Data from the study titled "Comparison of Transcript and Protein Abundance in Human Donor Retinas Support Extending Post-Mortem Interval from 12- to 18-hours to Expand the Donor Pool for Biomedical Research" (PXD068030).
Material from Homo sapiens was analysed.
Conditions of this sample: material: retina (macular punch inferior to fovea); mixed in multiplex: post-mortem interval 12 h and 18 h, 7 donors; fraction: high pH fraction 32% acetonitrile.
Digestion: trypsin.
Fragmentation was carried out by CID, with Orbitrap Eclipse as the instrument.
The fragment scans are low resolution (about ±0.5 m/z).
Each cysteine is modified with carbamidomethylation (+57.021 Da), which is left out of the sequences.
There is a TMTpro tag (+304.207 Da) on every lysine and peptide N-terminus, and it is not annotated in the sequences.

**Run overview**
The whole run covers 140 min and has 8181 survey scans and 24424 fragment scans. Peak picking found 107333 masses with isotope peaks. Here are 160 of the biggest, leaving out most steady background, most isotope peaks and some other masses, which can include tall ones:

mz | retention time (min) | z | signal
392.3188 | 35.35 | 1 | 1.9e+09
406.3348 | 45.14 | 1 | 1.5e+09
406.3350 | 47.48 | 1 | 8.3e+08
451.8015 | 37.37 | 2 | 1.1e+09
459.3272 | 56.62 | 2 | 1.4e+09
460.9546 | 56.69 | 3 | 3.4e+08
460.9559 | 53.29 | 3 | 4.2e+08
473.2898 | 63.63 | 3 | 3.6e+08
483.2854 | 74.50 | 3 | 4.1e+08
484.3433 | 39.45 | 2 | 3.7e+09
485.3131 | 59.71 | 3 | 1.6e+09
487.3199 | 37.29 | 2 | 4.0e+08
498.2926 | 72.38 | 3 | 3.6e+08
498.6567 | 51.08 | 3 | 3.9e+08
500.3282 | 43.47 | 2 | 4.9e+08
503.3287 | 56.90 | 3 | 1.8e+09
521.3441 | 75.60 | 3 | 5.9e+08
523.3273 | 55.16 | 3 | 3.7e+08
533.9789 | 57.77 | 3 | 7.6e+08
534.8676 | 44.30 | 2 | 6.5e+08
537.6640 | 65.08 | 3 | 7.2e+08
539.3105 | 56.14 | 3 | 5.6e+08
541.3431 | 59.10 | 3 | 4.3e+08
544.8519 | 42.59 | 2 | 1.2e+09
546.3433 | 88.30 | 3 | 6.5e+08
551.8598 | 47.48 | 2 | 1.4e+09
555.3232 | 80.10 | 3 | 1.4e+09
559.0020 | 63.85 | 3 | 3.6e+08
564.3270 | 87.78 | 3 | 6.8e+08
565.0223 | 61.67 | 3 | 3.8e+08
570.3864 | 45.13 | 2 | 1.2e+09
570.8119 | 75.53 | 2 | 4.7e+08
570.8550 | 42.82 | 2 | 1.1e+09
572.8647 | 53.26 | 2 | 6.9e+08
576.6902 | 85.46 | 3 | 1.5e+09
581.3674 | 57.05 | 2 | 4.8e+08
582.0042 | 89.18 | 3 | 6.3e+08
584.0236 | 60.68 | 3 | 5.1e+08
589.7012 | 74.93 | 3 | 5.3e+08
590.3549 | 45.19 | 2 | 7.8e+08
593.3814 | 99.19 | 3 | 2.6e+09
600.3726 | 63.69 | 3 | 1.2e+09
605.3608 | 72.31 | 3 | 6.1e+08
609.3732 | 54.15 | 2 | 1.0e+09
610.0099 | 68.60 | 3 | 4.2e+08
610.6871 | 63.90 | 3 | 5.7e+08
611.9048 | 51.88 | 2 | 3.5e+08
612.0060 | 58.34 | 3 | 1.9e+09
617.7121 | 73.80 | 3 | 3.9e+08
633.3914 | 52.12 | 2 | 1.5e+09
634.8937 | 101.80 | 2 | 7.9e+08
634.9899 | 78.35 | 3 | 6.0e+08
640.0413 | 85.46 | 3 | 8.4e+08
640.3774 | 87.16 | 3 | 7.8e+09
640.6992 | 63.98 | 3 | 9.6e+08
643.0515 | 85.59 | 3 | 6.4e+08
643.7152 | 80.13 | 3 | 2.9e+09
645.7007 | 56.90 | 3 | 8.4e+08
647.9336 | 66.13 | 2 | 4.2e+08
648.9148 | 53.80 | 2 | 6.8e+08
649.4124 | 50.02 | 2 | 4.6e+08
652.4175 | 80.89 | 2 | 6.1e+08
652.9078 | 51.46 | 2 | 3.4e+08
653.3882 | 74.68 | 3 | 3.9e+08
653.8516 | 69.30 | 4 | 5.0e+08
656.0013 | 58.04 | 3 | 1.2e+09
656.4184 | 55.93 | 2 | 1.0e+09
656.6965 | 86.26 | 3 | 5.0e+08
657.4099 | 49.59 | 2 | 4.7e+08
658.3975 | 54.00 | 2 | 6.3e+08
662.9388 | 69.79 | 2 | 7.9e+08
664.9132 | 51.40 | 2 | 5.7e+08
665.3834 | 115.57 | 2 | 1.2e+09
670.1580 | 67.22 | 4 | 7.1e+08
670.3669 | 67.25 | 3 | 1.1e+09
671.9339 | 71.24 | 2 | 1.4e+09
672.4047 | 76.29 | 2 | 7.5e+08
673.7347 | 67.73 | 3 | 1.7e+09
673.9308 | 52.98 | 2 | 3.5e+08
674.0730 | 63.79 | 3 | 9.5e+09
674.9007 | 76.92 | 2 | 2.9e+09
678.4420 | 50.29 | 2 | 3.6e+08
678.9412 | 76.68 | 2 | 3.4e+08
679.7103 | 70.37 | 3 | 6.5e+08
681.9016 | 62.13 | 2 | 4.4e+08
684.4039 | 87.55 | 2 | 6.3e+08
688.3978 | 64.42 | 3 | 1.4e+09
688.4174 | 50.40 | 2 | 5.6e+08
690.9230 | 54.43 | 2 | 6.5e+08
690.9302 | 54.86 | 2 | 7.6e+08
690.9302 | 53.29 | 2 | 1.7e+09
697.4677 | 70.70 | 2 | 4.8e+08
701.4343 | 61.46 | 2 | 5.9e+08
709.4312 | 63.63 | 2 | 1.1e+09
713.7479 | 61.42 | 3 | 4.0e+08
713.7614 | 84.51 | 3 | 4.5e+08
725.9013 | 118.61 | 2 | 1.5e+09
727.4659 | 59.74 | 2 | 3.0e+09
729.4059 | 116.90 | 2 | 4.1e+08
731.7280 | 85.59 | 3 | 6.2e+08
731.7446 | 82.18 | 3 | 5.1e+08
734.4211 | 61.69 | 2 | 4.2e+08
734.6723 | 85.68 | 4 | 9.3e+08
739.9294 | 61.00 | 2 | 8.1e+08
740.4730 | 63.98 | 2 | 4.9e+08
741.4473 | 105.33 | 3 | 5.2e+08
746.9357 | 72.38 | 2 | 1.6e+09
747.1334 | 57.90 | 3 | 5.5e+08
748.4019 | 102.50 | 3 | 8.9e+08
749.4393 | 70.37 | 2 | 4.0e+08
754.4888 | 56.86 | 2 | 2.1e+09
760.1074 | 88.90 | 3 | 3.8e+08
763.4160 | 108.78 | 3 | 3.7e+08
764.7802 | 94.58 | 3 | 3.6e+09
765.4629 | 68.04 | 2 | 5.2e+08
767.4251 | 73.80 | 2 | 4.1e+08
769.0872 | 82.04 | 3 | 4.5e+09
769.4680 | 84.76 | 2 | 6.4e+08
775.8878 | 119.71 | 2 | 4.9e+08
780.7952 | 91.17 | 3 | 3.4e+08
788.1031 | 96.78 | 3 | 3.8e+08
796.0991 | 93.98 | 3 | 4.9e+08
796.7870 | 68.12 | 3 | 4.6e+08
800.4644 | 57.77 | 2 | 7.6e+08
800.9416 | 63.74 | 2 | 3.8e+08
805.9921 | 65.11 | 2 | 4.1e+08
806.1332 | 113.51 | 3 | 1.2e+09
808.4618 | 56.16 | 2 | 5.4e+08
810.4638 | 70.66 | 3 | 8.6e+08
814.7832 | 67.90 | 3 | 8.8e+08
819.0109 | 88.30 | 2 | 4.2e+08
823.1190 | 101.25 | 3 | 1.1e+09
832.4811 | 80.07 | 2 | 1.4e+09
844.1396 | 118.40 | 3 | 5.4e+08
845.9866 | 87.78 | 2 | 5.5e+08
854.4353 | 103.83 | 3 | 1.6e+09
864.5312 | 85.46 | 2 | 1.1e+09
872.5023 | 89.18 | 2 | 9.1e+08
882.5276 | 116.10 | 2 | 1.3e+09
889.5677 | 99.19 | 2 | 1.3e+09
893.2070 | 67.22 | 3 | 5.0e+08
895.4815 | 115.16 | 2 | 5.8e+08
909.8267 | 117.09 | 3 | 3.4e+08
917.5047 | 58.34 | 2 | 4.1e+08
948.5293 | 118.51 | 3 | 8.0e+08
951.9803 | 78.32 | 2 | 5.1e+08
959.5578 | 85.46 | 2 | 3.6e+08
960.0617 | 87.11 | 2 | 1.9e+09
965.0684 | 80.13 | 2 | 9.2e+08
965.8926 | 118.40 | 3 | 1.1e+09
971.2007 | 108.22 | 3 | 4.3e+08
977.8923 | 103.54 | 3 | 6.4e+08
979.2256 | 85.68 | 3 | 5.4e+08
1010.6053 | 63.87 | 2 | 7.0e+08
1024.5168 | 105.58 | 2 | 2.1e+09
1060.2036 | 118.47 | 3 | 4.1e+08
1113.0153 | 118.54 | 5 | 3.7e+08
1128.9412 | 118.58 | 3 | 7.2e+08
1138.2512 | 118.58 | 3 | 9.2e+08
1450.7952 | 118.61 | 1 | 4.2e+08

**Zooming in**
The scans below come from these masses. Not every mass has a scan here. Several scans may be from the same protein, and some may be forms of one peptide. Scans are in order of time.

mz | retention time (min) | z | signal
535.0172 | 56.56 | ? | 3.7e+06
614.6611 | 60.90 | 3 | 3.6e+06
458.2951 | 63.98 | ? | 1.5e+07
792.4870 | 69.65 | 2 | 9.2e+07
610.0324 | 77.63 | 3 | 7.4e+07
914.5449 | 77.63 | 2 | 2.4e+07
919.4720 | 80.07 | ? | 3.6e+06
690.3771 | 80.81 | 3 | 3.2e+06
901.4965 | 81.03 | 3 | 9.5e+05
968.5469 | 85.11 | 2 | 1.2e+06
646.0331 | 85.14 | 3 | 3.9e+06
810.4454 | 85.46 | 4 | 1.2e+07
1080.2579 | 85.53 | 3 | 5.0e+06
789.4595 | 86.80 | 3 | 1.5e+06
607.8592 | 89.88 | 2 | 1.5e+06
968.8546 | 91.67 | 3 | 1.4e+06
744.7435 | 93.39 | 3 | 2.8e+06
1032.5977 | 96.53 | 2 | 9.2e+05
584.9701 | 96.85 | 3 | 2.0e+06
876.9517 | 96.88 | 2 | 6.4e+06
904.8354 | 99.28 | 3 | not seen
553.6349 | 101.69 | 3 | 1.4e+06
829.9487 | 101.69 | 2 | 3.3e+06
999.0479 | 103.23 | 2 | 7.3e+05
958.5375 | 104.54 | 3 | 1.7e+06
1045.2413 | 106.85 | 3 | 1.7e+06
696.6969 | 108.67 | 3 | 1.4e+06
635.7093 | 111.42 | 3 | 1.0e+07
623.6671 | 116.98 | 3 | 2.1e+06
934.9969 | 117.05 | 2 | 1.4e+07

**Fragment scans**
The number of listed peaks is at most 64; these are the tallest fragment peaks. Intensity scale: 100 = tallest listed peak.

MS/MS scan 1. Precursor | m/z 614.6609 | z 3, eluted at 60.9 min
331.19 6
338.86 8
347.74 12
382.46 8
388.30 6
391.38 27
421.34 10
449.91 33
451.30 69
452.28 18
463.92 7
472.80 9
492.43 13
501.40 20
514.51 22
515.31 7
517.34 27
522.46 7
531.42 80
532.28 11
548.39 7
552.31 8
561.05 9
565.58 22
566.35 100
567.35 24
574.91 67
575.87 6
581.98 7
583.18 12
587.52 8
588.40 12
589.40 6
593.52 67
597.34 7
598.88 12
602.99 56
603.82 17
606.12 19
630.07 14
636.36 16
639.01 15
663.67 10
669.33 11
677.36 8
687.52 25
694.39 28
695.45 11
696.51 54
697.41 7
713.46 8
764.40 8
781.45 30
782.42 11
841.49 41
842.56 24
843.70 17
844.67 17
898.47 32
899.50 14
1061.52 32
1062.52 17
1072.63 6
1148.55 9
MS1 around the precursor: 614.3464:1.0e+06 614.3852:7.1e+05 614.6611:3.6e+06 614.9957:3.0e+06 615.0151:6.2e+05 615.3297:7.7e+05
Fragment assignments:
  347.74 y3^2
  391.38 y4^2
  449.91 b5^2
  451.30 y1
  463.92 y5-H2O^2
  472.80 y5^2
  492.43 y6-H2O^2
  501.40 y6^2
  522.46 b6-H2O^2
  531.42 b6^2
  565.58 y7^2
  566.35 y2 or b2
  574.91 b7^2
  639.01 y8^2 or b8^2
  677.36 y3-NH3
  687.52 b9-H2O^2 or y9-NH3^2
  694.39 y3
  695.45 y3 iso1
  696.51 b9^2
  713.46 b3
  764.40 y4-NH3
  781.45 y4
  782.42 y4 iso1
  841.49 b4
  842.56 b4 iso1
  898.47 b5
  899.50 b5 iso1
  1061.52 b6
  1062.52 b6 iso1
  1148.55 b7
Sequence: FNFQGYSQDK
Probability: 99%
From: E3 ubiquitin-protein ligase UBR1 (UBR1, Q8IWV7)

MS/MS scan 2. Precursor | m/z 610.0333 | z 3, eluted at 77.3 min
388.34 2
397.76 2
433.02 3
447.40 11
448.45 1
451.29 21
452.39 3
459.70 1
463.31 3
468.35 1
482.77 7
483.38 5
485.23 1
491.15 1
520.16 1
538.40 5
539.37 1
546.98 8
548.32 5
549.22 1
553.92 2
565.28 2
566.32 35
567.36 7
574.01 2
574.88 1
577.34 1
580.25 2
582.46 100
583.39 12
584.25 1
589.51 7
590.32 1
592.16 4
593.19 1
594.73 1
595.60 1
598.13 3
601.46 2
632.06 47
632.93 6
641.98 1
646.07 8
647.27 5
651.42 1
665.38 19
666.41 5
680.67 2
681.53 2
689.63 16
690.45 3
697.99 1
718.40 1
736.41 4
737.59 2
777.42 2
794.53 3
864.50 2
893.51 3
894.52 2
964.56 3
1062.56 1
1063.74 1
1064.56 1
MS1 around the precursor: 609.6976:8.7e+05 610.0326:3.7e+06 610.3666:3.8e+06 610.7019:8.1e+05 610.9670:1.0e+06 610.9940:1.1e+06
Fragment assignments:
  433.02 y5^2
  447.40 b5^2
  451.29 y1
  482.77 b6^2
  546.98 b7^2
  548.32 y2-H2O
  549.22 y2-H2O iso1
  566.32 y2
  567.36 y2 iso1
  582.46 b8^2
  632.06 b9^2
  665.38 y3
  666.41 y3 iso1
  689.63 b10^2
  736.41 y4
  737.59 y4 iso1
  794.53 b4
  893.51 b5
  894.52 b5 iso1
  964.56 b6
Sequence: FQTLVAQAVDK
Probability: 99%
From: Putative nucleotidyltransferase MAB21L1 (MAB21L1, Q13394) (or a close relative)

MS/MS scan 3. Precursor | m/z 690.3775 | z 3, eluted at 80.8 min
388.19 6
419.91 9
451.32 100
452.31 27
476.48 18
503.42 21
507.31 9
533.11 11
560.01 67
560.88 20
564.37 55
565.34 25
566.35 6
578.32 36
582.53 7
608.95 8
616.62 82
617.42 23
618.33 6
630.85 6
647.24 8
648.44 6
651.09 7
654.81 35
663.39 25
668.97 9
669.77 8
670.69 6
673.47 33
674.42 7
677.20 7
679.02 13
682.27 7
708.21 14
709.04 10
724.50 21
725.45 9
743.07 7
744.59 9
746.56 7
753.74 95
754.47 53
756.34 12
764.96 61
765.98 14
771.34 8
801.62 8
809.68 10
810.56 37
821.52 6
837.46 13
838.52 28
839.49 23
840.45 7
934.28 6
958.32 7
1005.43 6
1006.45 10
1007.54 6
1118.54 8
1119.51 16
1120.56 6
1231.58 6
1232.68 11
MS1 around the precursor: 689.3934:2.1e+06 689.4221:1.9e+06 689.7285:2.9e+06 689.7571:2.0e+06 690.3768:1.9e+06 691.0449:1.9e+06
Fragment assignments:
  419.91 y4^2
  451.32 y1
  452.31 y1 iso1
  476.48 y5^2
  503.42 b6^2
  533.11 y6^2
  560.01 b7^2
  564.37 y2
  565.34 y2 iso1
  616.62 b8^2
  673.47 b9^2
  724.50 y3
  725.45 y3 iso1
  744.59 b10-H2O^2
  753.74 b10^2
  821.52 y4-NH3
  837.46 b4
  838.52 y4
  1005.43 b6
  1118.54 b7
  1231.58 b8
  1232.68 y8
Sequence: WCADPALLNCLK
Probability: 99%
From: E3 ubiquitin-protein ligase UBR1 (UBR1, Q8IWV7)

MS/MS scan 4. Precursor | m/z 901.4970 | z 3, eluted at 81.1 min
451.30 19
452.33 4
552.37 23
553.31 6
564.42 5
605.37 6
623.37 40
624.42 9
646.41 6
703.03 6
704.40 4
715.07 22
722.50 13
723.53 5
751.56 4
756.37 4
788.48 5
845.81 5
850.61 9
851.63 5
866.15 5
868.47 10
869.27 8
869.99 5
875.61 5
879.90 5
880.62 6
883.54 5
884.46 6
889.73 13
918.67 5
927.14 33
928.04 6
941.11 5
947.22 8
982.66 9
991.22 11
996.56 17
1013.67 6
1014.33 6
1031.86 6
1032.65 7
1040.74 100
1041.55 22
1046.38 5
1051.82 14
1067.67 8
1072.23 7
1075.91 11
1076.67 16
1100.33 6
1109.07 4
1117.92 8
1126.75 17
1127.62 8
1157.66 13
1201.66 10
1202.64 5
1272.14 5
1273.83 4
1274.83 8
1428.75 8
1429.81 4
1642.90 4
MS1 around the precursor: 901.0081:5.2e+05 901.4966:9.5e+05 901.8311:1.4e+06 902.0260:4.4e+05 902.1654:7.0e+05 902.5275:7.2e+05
Fragment assignments:
  451.30 y1
  452.33 y1 iso1
  552.37 y2
  553.31 y2 iso1
  564.42 y7^2
  605.37 y3-H2O
  623.37 y3
  624.42 y3 iso1
  704.40 y4-H2O
  715.07 b11^2
  722.50 y4
  723.53 y4 iso1
  751.56 y10^2
  788.48 b12^2
  850.61 y5
  851.63 y5 iso1
  884.46 y13-H2O^2
  927.14 b14^2
  991.22 b15^2
  996.56 y6-NH3
  1013.67 y6
  1040.74 b16^2
  1075.91 b17^2
  1126.75 b18^2
  1127.62 y7
  1201.66 b9
  1202.64 b9 iso1
  1274.83 y8
  1428.75 b11
  1429.81 b11 iso1
Sequence: LGVNN(deam)NQGVNIFNYQVATK
Probability: 30%
Close rivals: LGVN(deam)NNQGVNIFNYQVATK, 30%; LGVNNN(deam)QGVNIFNYQVATK, 25%; LGVNNNQ(deam)GVNIFNYQVATK, 5%
The fragments leave the site open.
From: Rabankyrin-5 (ANKFY1, Q9P2R3)

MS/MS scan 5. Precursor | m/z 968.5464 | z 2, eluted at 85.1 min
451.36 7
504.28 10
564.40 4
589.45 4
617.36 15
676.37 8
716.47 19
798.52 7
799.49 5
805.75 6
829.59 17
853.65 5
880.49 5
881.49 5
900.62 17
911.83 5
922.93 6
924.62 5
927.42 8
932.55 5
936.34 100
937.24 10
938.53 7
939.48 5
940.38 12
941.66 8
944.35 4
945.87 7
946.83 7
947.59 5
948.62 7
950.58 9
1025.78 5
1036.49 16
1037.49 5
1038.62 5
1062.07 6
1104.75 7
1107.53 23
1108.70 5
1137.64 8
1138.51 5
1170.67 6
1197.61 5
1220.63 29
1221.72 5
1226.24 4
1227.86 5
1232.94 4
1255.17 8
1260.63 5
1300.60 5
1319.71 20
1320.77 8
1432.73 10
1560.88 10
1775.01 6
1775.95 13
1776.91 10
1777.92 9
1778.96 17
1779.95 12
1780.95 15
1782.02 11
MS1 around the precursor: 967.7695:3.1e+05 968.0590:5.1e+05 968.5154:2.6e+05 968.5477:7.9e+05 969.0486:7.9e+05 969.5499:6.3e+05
Fragment assignments:
  504.28 b2
  617.36 b3
  676.37 y6
  716.47 b4
  829.59 b5
  900.62 b6
  1036.49 y9
  1037.49 y9 iso1
  1107.53 y10
  1108.70 y10 iso1
  1220.63 y11
  1221.72 y11 iso1
  1260.63 b9
  1319.71 y12
  1320.77 y12 iso1
  1432.73 y13
  1560.88 y14
Sequence: AQLVLAACESLLTSR
Probability: 99%
From: Inverted formin-2 (INF2, Q27J81)

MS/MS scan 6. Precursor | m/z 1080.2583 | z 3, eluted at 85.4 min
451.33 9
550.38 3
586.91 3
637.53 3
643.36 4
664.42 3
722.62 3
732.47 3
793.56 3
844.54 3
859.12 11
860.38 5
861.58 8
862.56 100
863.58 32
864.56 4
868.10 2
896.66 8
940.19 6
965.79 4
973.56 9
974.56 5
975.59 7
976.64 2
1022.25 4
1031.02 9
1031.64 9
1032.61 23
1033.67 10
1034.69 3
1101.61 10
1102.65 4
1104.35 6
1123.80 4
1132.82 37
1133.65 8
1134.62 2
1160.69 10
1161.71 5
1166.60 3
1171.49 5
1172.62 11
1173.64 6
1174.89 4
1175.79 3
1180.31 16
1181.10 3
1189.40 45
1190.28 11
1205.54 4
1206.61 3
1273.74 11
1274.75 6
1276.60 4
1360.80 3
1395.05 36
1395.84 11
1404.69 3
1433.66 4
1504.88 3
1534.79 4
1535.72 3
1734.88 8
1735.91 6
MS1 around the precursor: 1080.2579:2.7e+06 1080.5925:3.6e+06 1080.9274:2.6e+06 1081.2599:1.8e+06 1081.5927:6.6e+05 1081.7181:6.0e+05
Fragment assignments:
  451.33 y1
  550.38 y2
  664.42 y3
  732.47 b4
  859.12 b13-H2O^2
  860.38 b5
  862.56 y5
  863.58 y5 iso1
  868.10 b13^2
  896.66 b14^2
  940.19 b15^2
  973.56 b6
  974.56 b6 iso1
  975.59 y6
  976.64 y6 iso1
  1031.02 b17-H2O^2
  1032.61 y7
  1033.67 y7 iso1
  1101.61 b7
  1102.65 b7 iso1
  1132.82 b19^2
  1160.69 y8
  1161.71 y8 iso1
  1172.62 b8
  1173.64 b8 iso1
  1180.31 b20-H2O^2
  1189.40 b20^2
  1273.74 y9 or b9
  1360.80 y10
  1395.05 b24^2
  1433.66 b10
  1504.88 y12
  1534.79 b11
  1535.72 b11 iso1
  1734.88 b13
  1735.91 b13 iso1
Sequence: DIAQQLQATCTSLGSSIQGLPTNVK
Probability: 99%
From: Perilipin-3 (PLIN3, O60664)

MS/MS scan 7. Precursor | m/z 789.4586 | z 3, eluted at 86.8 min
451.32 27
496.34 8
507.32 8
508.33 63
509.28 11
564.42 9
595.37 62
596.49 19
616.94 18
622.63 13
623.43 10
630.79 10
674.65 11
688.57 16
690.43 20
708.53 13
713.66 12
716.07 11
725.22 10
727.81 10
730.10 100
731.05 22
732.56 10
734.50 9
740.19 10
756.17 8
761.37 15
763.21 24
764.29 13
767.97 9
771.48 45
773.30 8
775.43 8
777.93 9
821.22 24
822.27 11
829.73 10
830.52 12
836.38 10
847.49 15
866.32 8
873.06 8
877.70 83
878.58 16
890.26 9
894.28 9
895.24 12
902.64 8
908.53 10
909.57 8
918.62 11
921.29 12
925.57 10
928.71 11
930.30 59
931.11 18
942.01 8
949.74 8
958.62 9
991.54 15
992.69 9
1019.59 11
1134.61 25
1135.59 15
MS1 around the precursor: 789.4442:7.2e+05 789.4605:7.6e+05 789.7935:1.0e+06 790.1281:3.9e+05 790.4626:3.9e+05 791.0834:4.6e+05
Fragment assignments:
  451.32 y1
  508.33 y2
  509.28 y2 iso1
  595.37 y3
  596.49 y3 iso1
  674.65 y10^2
  690.43 y4-H2O
  708.53 y4
  730.10 b11^2
  734.50 b4
  847.49 b5
  877.70 b14-H2O^2
  908.53 y6
  909.57 y6 iso1
  918.62 b6
  930.30 b15^2
  949.74 b16-H2O^2
  958.62 b16^2
  1019.59 b7
  1134.61 b8
  1135.59 b8 iso1
Sequence: CVVALATDPNILSLSGK
Probability: 98%
From: Dehydrogenase/reductase SDR family member 1 (DHRS1, Q96LJ7)

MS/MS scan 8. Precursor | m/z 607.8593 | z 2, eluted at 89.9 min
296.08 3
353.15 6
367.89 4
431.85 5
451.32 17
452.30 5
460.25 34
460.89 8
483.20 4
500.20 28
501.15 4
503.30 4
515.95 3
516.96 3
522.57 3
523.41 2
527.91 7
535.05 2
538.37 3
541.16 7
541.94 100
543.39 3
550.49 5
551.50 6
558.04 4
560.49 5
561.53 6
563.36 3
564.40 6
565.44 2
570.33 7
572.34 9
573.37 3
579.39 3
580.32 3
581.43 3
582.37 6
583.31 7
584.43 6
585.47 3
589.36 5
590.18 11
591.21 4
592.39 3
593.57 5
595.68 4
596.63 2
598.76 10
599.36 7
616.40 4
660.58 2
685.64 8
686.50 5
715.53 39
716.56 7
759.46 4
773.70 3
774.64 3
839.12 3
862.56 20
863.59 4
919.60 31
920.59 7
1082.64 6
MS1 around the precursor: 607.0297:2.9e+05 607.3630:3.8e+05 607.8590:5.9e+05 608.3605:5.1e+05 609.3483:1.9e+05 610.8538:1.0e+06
Fragment assignments:
  296.08 y2
  353.15 y3
  483.20 y4-NH3
  500.20 y4
  501.15 y4 iso1
  503.30 b2
  598.76 precursor-H2O^2
  616.40 b3
  715.53 b4
  716.56 b4 iso1
  862.56 b5
  863.59 b5 iso1
  919.60 b6
  920.59 b6 iso1
  1082.64 b7
Sequence: VVLVFGYN
Probability: 99%
From: F-box only protein 22 (FBXO22, Q8NEZ5)

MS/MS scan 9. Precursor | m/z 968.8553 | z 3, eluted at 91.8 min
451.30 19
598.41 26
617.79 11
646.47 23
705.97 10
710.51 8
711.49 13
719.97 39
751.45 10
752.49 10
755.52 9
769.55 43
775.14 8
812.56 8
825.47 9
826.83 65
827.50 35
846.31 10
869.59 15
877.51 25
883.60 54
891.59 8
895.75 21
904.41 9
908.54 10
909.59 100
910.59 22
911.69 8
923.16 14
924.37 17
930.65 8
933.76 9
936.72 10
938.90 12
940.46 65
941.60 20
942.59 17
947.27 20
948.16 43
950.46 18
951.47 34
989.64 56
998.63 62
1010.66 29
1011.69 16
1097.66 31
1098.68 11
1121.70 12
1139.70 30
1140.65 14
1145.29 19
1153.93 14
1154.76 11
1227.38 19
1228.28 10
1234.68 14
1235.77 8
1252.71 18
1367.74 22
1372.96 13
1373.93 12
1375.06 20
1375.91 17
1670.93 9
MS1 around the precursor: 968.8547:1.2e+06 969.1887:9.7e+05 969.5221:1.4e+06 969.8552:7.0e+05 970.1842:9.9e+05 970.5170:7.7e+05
Fragment assignments:
  451.30 y1
  598.41 y2
  617.79 b7^2
  646.47 b8^2
  710.51 b3
  711.49 y3
  719.97 b9^2
  769.55 b10^2
  812.56 y4
  826.83 b11^2
  883.60 b12^2
  891.59 y5-H2O
  904.41 y13^2
  909.59 y5
  910.59 y5 iso1
  948.16 b13^2
  989.64 b14-H2O^2
  998.63 b14^2
  1010.66 y6
  1011.69 y6 iso1
  1097.66 b16^2 or b6
  1121.70 y7-H2O
  1139.70 y7
  1140.65 y7 iso1
  1145.29 b17-H2O^2
  1234.68 b7
  1252.71 y8
  1367.74 y9
  1670.93 y12
Sequence: EYLCNLHGFVDIETPTLFK
Probability: 99%
From: Aspartate--tRNA ligase, mitochondrial (DARS2, Q6PI48)

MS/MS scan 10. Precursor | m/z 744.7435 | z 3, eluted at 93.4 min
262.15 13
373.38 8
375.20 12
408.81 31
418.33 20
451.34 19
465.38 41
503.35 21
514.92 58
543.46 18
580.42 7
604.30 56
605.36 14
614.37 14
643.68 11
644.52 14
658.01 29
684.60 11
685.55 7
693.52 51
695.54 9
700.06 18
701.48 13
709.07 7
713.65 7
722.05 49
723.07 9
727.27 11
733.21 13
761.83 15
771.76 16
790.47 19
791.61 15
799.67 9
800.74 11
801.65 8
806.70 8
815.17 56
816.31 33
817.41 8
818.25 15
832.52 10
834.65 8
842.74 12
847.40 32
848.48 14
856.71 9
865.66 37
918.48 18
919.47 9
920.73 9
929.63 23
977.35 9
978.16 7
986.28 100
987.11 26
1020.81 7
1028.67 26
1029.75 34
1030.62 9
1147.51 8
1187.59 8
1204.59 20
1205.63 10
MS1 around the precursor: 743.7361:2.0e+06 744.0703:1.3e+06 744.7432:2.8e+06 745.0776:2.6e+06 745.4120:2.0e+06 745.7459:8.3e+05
Fragment assignments:
  262.15 y2
  373.38 b4^2
  375.20 y3
  408.81 b5^2
  418.33 b1
  465.38 b6^2
  503.35 y4
  514.92 b7^2
  604.30 y5
  605.36 y5 iso1
  614.37 b3
  658.01 b10^2
  684.60 b11-H2O^2
  693.52 b11^2
  700.06 y13-H2O^2
  709.07 y13^2
  722.05 b12^2
  790.47 y6
  815.17 b13^2
  847.40 y7
  848.48 y7 iso1
  856.71 b14-H2O^2
  865.66 b14^2
  918.48 y8
  919.47 y8 iso1
  920.73 b15-H2O^2
  929.63 b6 or b15^2
  986.28 b16^2
  1020.81 b17-H2O^2
  1028.67 b7
  1029.75 b17^2
  1147.51 y10
  1187.59 y11-NH3
  1204.59 y11
  1205.63 y11 iso1
Sequence: IPVMALVGNDAGWTQISR
Probability: 99%
From: 2-hydroxyacyl-CoA lyase 2 (ILVBL, A1L0T0)

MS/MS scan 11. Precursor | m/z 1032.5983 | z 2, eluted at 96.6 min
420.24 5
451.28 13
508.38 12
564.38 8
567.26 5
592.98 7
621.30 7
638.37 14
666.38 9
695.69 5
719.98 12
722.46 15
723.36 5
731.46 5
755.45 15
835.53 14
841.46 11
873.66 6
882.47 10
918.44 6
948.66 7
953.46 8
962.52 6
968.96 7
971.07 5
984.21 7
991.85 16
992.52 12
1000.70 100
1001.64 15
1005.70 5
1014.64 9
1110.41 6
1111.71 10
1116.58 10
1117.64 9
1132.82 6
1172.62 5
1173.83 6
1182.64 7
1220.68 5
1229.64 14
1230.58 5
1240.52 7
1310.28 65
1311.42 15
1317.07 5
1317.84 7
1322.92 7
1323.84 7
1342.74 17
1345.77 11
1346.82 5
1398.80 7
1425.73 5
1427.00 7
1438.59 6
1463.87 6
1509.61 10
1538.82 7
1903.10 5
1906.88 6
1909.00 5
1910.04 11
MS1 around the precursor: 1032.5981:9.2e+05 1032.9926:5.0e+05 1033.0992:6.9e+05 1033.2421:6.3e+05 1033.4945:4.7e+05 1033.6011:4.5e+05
Fragment assignments:
  420.24 b1
  451.28 y1
  508.38 y2
  567.26 b2
  621.30 y3
  638.37 a3
  666.38 b3
  722.46 y4
  723.36 y4 iso1
  835.53 y5
  882.47 b5
  948.66 y6
  953.46 b6
  1111.71 y7
  1116.58 b7
  1117.64 b7 iso1
  1182.64 y8
  1229.64 b8
  1230.58 b8 iso1
  1342.74 b9
  1398.80 y10
  1425.73 b10-H2O
  1538.82 b11-H2O
Sequence: DFVSEAYLITLGK
Probability: 50%
Close rivals: DFVSEAYLLTLGK, 50%
The sequence fits with Ile and with Leu.
From: Cytoplasmic FMR1-interacting protein 1 (CYFIP1, Q7L576) (or a close relative)

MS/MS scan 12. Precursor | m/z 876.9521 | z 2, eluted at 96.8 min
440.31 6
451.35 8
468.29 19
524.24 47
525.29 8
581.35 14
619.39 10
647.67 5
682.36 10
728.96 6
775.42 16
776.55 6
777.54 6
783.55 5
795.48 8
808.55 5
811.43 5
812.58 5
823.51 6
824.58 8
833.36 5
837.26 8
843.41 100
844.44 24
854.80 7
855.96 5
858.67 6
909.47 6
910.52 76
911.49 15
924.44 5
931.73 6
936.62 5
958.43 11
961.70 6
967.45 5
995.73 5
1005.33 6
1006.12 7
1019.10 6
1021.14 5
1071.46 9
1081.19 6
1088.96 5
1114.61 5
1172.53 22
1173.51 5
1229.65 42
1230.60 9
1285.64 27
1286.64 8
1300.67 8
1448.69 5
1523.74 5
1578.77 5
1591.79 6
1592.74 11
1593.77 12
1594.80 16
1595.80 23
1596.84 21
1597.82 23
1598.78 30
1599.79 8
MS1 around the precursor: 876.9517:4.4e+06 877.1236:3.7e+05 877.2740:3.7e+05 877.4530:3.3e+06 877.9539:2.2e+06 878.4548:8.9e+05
Fragment assignments:
  440.31 a1
  468.29 b1
  524.24 y4
  525.29 y4 iso1
  581.35 b2
  682.36 b3
  795.48 b4
  843.41 y7
  844.44 y7 iso1
  910.52 b5
  911.49 b5 iso1
  958.43 y8
  967.45 b6
  1071.46 y9
  1114.61 b7
  1172.53 y10
  1173.51 y10 iso1
  1229.65 b8
  1230.60 b8 iso1
  1285.64 y11
  1286.64 y11 iso1
  1300.67 b9
  1578.77 b11
Sequence: YLTLDGFDAMFR
Probability: 99%
From: Cytoplasmic FMR1-interacting protein 1 (CYFIP1, Q7L576)

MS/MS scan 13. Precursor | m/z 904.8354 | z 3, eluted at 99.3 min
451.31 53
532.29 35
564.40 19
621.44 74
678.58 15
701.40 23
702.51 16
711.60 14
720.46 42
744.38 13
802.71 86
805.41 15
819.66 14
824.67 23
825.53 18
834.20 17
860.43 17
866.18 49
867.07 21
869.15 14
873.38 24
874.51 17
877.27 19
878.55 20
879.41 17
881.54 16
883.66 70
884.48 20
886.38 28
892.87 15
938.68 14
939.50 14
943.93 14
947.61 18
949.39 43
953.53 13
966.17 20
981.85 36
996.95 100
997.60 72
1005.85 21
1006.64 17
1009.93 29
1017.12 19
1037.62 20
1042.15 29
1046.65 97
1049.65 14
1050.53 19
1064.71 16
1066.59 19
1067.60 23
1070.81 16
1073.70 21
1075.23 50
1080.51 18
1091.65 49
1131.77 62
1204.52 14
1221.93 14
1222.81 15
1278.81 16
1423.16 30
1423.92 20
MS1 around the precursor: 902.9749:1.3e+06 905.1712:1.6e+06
Fragment assignments:
  451.31 y1
  564.40 y2
  621.44 y3
  720.46 y4
  819.66 y5
  834.20 b13^2
  860.43 b5-H2O
  878.55 b5
  883.66 b14^2
  938.68 b15-H2O^2
  947.61 y6
  996.95 b16^2
  1037.62 b17-H2O^2
  1046.65 y7
  1075.23 b18^2
  1080.51 b7
  1131.77 b19^2
Sequence: VMDDIMASNLNSAVQVVGLK
Probability: 99%
From: Armadillo repeat-containing X-linked protein 2 (ARMCX2, Q7L311)

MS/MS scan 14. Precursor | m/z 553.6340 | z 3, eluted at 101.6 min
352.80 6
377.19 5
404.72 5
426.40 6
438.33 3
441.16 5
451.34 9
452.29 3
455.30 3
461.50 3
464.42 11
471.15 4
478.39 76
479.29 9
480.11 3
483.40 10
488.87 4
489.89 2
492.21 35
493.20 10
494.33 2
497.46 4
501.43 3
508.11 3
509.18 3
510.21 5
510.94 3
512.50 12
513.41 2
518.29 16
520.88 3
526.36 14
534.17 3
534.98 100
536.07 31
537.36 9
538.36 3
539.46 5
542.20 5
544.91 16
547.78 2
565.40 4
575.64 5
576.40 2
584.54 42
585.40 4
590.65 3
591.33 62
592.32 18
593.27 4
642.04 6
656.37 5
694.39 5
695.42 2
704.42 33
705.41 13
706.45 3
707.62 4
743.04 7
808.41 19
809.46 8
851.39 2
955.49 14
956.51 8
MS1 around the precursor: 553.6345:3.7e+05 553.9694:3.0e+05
Fragment assignments:
  352.80 y6^2
  377.19 y3
  478.39 b5^2
  483.40 y8^2
  492.21 y4
  493.20 y4 iso1
  534.98 b6^2
  537.36 a2
  565.40 b2
  584.54 b7^2
  591.33 y5
  592.32 y5 iso1
  694.39 b3
  695.42 b3 iso1
  704.42 y6
  705.41 y6 iso1
  808.41 b4
  809.46 b4 iso1
  851.39 y7
  955.49 b5
  956.51 b5 iso1
Sequence: LFENFLVDMAR
Probability: 99%
From: Inositol 1,4,5-trisphosphate-gated calcium channel ITPR2 (ITPR2, Q14571)

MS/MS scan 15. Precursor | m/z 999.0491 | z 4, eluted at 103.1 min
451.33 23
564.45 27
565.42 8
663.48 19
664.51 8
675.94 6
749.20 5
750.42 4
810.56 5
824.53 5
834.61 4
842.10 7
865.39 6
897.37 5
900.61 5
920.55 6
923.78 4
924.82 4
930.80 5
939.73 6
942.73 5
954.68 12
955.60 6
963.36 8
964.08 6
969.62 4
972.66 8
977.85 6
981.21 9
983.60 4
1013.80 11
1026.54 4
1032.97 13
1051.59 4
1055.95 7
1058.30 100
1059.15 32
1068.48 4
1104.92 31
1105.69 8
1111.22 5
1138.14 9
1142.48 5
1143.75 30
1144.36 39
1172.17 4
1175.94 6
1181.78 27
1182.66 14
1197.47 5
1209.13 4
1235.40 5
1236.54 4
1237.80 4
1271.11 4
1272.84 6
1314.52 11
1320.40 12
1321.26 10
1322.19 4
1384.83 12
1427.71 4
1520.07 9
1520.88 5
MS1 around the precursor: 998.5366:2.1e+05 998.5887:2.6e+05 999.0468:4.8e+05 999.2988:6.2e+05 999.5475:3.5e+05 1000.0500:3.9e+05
Fragment assignments:
  451.33 y1
  564.45 y2
  565.42 y2 iso1
  663.48 y3
  664.51 y3 iso1
  810.56 y4
  920.55 b5
  939.73 y15^2
  954.68 y6
  955.60 y6 iso1
  1058.30 b12^2
  1138.14 y25-H2O^3
  1144.36 y25^3
  1235.40 b15^2
  1320.40 b17^2
  1520.07 b21^2
Sequence: EEMLLNSDIFWKPQEAVQGDVGSFVLK with an M+1 precursor
Probability: 95%
From: 2-hydroxyacyl-CoA lyase 2 (ILVBL, A1L0T0)

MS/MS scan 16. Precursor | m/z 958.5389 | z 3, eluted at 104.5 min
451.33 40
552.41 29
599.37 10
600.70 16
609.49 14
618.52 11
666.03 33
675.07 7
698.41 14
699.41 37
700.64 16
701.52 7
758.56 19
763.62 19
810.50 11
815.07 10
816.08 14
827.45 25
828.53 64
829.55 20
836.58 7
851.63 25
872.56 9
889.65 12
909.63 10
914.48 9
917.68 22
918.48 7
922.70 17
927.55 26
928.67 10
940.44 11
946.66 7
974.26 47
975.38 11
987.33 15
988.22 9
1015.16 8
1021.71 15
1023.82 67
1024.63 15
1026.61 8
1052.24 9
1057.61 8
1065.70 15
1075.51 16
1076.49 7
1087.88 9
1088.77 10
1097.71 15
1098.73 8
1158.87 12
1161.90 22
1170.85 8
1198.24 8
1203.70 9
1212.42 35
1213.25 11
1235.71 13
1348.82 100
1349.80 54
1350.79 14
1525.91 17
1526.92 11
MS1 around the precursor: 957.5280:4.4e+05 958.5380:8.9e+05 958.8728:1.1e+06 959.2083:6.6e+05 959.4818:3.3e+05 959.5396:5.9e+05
Fragment assignments:
  451.33 y1
  552.41 y2
  666.03 b10-H2O^2
  675.07 b10^2
  699.41 y3
  763.62 y11^2
  810.50 y4-H2O
  828.53 y4
  829.55 y4 iso1
  836.58 b5
  917.68 b15^2
  927.55 y5
  928.67 y5 iso1
  974.26 b16^2
  1021.71 b7
  1023.82 b17^2
  1097.71 y7
  1161.90 b19^2
  1212.42 b20^2
  1235.71 b9
  1348.82 b10
  1349.80 b10 iso1
  1525.91 y11
  1526.92 y11 iso1
Sequence: LM(ox)ISAGQLTLPMEAGLVEFTK
Probability: 99%
From: Lysophosphatidylcholine acyltransferase 2 (LPCAT2, Q7L5N7)

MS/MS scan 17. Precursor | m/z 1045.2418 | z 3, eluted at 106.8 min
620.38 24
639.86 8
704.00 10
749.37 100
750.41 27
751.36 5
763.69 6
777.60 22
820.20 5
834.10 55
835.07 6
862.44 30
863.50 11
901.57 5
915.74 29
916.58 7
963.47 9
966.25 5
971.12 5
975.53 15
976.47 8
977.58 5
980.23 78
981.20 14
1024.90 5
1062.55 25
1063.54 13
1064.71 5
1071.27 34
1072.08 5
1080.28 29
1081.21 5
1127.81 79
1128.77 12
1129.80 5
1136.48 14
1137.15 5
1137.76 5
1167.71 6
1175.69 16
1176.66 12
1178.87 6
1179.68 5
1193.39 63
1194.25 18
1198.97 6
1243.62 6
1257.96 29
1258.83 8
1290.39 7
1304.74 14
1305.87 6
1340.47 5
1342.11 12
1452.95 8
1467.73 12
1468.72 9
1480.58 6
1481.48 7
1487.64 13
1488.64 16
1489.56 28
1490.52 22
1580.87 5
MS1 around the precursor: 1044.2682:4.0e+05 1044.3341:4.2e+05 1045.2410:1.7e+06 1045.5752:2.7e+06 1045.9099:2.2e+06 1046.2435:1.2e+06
Fragment assignments:
  620.38 b3
  639.86 b6^2
  704.00 b7^2
  749.37 y6
  750.41 y6 iso1
  777.60 b8^2
  834.10 b9^2
  862.44 y7
  863.50 y7 iso1
  915.74 b10^2
  971.12 b11-H2O^2
  975.53 y8
  976.47 y8 iso1
  980.23 b11^2
  1062.55 y9
  1063.54 y9 iso1
  1071.27 b13-H2O^2
  1080.28 b13^2
  1127.81 b14-H2O^2
  1136.48 b14^2
  1175.69 y10
  1176.66 y10 iso1
  1193.39 b15^2
  1257.96 y18^2
  1304.74 y11
  1305.87 y11 iso1
  1467.73 y12
  1468.72 y12 iso1
  1480.58 b20^2
  1580.87 y13
Sequence: SLDKPEQFLYELSLIPNFSER
Probability: 99%
From: Formin-2 (FMN2, Q9NZ56)

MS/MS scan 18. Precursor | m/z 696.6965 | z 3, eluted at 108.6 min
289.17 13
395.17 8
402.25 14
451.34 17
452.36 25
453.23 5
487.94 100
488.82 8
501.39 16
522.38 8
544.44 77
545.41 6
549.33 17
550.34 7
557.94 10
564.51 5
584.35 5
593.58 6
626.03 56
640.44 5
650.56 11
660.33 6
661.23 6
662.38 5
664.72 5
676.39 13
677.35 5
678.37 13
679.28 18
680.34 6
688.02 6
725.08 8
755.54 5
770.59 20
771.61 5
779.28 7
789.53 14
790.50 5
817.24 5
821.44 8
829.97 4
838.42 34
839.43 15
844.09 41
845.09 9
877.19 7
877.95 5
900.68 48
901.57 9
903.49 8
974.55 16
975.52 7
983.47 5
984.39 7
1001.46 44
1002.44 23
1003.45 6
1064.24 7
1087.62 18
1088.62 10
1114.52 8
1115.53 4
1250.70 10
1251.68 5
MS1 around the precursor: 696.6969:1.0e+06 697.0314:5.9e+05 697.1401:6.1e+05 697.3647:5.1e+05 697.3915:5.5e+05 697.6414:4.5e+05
Fragment assignments:
  289.17 y2
  402.25 y3
  452.36 b5^2
  487.94 b6^2
  501.39 y7^2
  544.44 b7^2
  549.33 y4
  550.34 y4 iso1
  557.94 y8^2
  584.35 y9-H2O^2
  593.58 y9^2
  626.03 b8^2
  650.56 y10^2
  660.33 y5-H2O
  676.39 b3
  677.35 b3 iso1
  678.37 y5
  770.59 b10^2
  789.53 b4
  790.50 b4 iso1
  821.44 y6-NH3
  838.42 y6
  839.43 y6 iso1
  844.09 b11^2
  900.68 b12^2
  903.49 b5
  974.55 b6
  975.52 b6 iso1
  983.47 y7-H2O
  984.39 y7-NH3
  1001.46 y7
  1002.44 y7 iso1
  1087.62 b7
  1088.62 b7 iso1
  1114.52 y8
  1115.53 y8 iso1
  1250.70 b8
  1251.68 b8 iso1
Sequence: EELLNALYCEFINR
Probability: 99%
From: Transcription elongation factor SPT6 (SUPT6H, Q7KZ85)

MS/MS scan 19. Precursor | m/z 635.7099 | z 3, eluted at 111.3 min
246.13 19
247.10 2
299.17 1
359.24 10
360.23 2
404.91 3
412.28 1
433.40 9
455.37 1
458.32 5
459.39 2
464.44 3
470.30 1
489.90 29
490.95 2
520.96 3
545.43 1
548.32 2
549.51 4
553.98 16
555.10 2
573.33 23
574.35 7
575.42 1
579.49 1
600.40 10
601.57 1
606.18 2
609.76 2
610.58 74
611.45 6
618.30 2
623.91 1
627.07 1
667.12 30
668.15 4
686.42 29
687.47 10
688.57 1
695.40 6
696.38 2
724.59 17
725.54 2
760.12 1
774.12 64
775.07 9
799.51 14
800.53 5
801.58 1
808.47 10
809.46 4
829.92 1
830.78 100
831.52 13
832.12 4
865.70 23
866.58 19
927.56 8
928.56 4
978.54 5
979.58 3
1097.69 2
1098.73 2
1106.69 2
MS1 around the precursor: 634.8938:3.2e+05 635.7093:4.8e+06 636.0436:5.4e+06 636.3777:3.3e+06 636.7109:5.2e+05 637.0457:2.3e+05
Fragment assignments:
  246.13 y2
  359.24 y3
  360.23 y3 iso1
  433.40 b5^2
  458.32 y4
  459.39 y4 iso1
  464.44 y8^2
  489.90 b6^2
  520.96 y9^2
  549.51 y10^2
  553.98 b7^2
  573.33 y5
  574.35 y5 iso1
  610.58 b8^2
  667.12 b9^2
  686.42 y6
  687.47 y6 iso1
  695.40 b3
  696.38 b3 iso1
  724.59 b10^2
  774.12 b11^2
  799.51 y7
  800.53 y7 iso1
  808.47 b4
  809.46 b4 iso1
  830.78 b12^2
  927.56 y8
  928.56 y8 iso1
  978.54 b6
  979.58 b6 iso1
  1097.69 y10
  1098.73 y10 iso1
Sequence: NEFIGLQLLDVLAR
Probability: 99%
From: Inverted formin-2 (INF2, Q27J81)

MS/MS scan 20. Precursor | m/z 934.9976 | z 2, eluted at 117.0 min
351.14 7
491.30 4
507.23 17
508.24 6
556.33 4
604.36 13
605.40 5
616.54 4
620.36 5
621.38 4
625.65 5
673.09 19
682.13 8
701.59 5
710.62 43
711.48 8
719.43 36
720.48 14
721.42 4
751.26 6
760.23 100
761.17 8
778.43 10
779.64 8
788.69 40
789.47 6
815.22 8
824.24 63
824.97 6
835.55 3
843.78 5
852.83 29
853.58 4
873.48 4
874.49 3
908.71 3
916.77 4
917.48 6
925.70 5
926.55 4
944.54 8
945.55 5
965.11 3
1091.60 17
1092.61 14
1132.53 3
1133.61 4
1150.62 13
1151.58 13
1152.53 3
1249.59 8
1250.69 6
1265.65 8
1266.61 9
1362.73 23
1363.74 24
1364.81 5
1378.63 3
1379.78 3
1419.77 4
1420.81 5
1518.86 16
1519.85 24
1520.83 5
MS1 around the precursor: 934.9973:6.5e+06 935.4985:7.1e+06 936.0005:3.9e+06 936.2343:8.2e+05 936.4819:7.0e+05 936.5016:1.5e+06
Fragment assignments:
  351.14 y4
  491.30 b1
  507.23 y6
  508.24 y6 iso1
  604.36 b2
  605.40 b2 iso1
  620.36 y7
  719.43 b3
  720.48 b3 iso1
  778.43 y9
  873.48 b5
  874.49 b5 iso1
  944.54 b6
  945.55 b6 iso1
  1091.60 b7
  1092.61 b7 iso1
  1132.53 y13-H2O
  1150.62 y13
  1249.59 b9
  1250.69 b9 iso1
  1265.65 y14
  1362.73 b10
  1363.74 b10 iso1
  1378.63 y15
  1419.77 b11
  1518.86 b12
Sequence: WLDPGAFGTLGVGAGF
Probability: 99%
From: 2-hydroxyacyl-CoA lyase 2 (ILVBL, A1L0T0)

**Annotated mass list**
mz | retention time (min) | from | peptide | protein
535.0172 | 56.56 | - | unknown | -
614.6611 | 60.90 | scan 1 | FNFQGYSQDK | UBR1
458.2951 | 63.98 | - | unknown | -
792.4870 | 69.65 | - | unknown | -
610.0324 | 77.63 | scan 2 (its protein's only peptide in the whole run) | FQTLVAQAVDK | MAB21L1 (or a close relative) (rests on one peptide)
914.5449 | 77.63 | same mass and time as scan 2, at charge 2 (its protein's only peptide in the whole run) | FQTLVAQAVDK | MAB21L1 (or a close relative) (rests on one peptide)
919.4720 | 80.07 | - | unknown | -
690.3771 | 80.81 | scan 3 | WCADPALLNCLK | UBR1
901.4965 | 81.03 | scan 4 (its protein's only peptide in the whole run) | LGVNN(deam)NQGVNIFNYQVATK (site uncertain) | ANKFY1 (rests on one peptide)
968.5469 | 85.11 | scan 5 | AQLVLAACESLLTSR | INF2
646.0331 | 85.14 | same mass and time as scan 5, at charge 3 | AQLVLAACESLLTSR | INF2
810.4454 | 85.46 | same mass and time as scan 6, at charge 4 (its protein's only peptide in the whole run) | DIAQQLQATCTSLGSSIQGLPTNVK | PLIN3 (rests on one peptide)
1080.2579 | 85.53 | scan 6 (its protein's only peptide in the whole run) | DIAQQLQATCTSLGSSIQGLPTNVK | PLIN3 (rests on one peptide)
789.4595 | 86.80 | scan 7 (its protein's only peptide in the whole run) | CVVALATDPNILSLSGK | DHRS1 (rests on one peptide)
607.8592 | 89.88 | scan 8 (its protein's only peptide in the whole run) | VVLVFGYN | FBXO22 (rests on one peptide)
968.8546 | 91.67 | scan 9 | EYLCNLHGFVDIETPTLFK | DARS2
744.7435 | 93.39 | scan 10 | IPVMALVGNDAGWTQISR | ILVBL
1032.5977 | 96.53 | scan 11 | DFVSEAYLITLGK (I or L uncertain) | CYFIP1 (or a close relative)
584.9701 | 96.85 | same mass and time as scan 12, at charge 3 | YLTLDGFDAMFR | CYFIP1
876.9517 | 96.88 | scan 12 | YLTLDGFDAMFR | CYFIP1
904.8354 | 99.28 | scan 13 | VMDDIMASNLNSAVQVVGLK | ARMCX2
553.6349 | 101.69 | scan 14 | LFENFLVDMAR | ITPR2
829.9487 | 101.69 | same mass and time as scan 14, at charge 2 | LFENFLVDMAR | ITPR2
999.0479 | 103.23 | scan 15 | EEMLLNSDIFWKPQEAVQGDVGSFVLK with an M+1 precursor | ILVBL
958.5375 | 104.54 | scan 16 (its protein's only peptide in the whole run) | LM(ox)ISAGQLTLPMEAGLVEFTK | LPCAT2 (rests on one peptide)
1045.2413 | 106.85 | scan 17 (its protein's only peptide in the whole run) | SLDKPEQFLYELSLIPNFSER | FMN2 (rests on one peptide)
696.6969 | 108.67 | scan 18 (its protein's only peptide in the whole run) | EELLNALYCEFINR | SUPT6H (rests on one peptide)
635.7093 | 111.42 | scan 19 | NEFIGLQLLDVLAR | INF2
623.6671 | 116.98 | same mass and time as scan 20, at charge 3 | WLDPGAFGTLGVGAGF | ILVBL
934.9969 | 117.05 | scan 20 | WLDPGAFGTLGVGAGF | ILVBL

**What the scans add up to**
- Scans 1 and 3: 2 peptides of E3 ubiquitin-protein ligase UBR1 (UBR1, Q8IWV7). These scans cover residues 459-468 and 1568-1579 of its 1749 residues.
- Scans 5 and 19: 2 peptides of Inverted formin-2 (INF2, Q27J81). These scans cover residues 219-232 and 738-752 of its 1249 residues.
- Scans 10, 15 and 20: 3 peptides of 2-hydroxyacyl-CoA lyase 2 (ILVBL, A1L0T0). These scans cover residues 378-404, 487-502 and 539-556 of its 632 residues.
- Scans 11 and 12: 2 peptides of Cytoplasmic FMR1-interacting protein 1 (CYFIP1, Q7L576). These scans cover residues 151-163 and 815-826 of its 1253 residues. 1 of the peptides could also come from a close relative.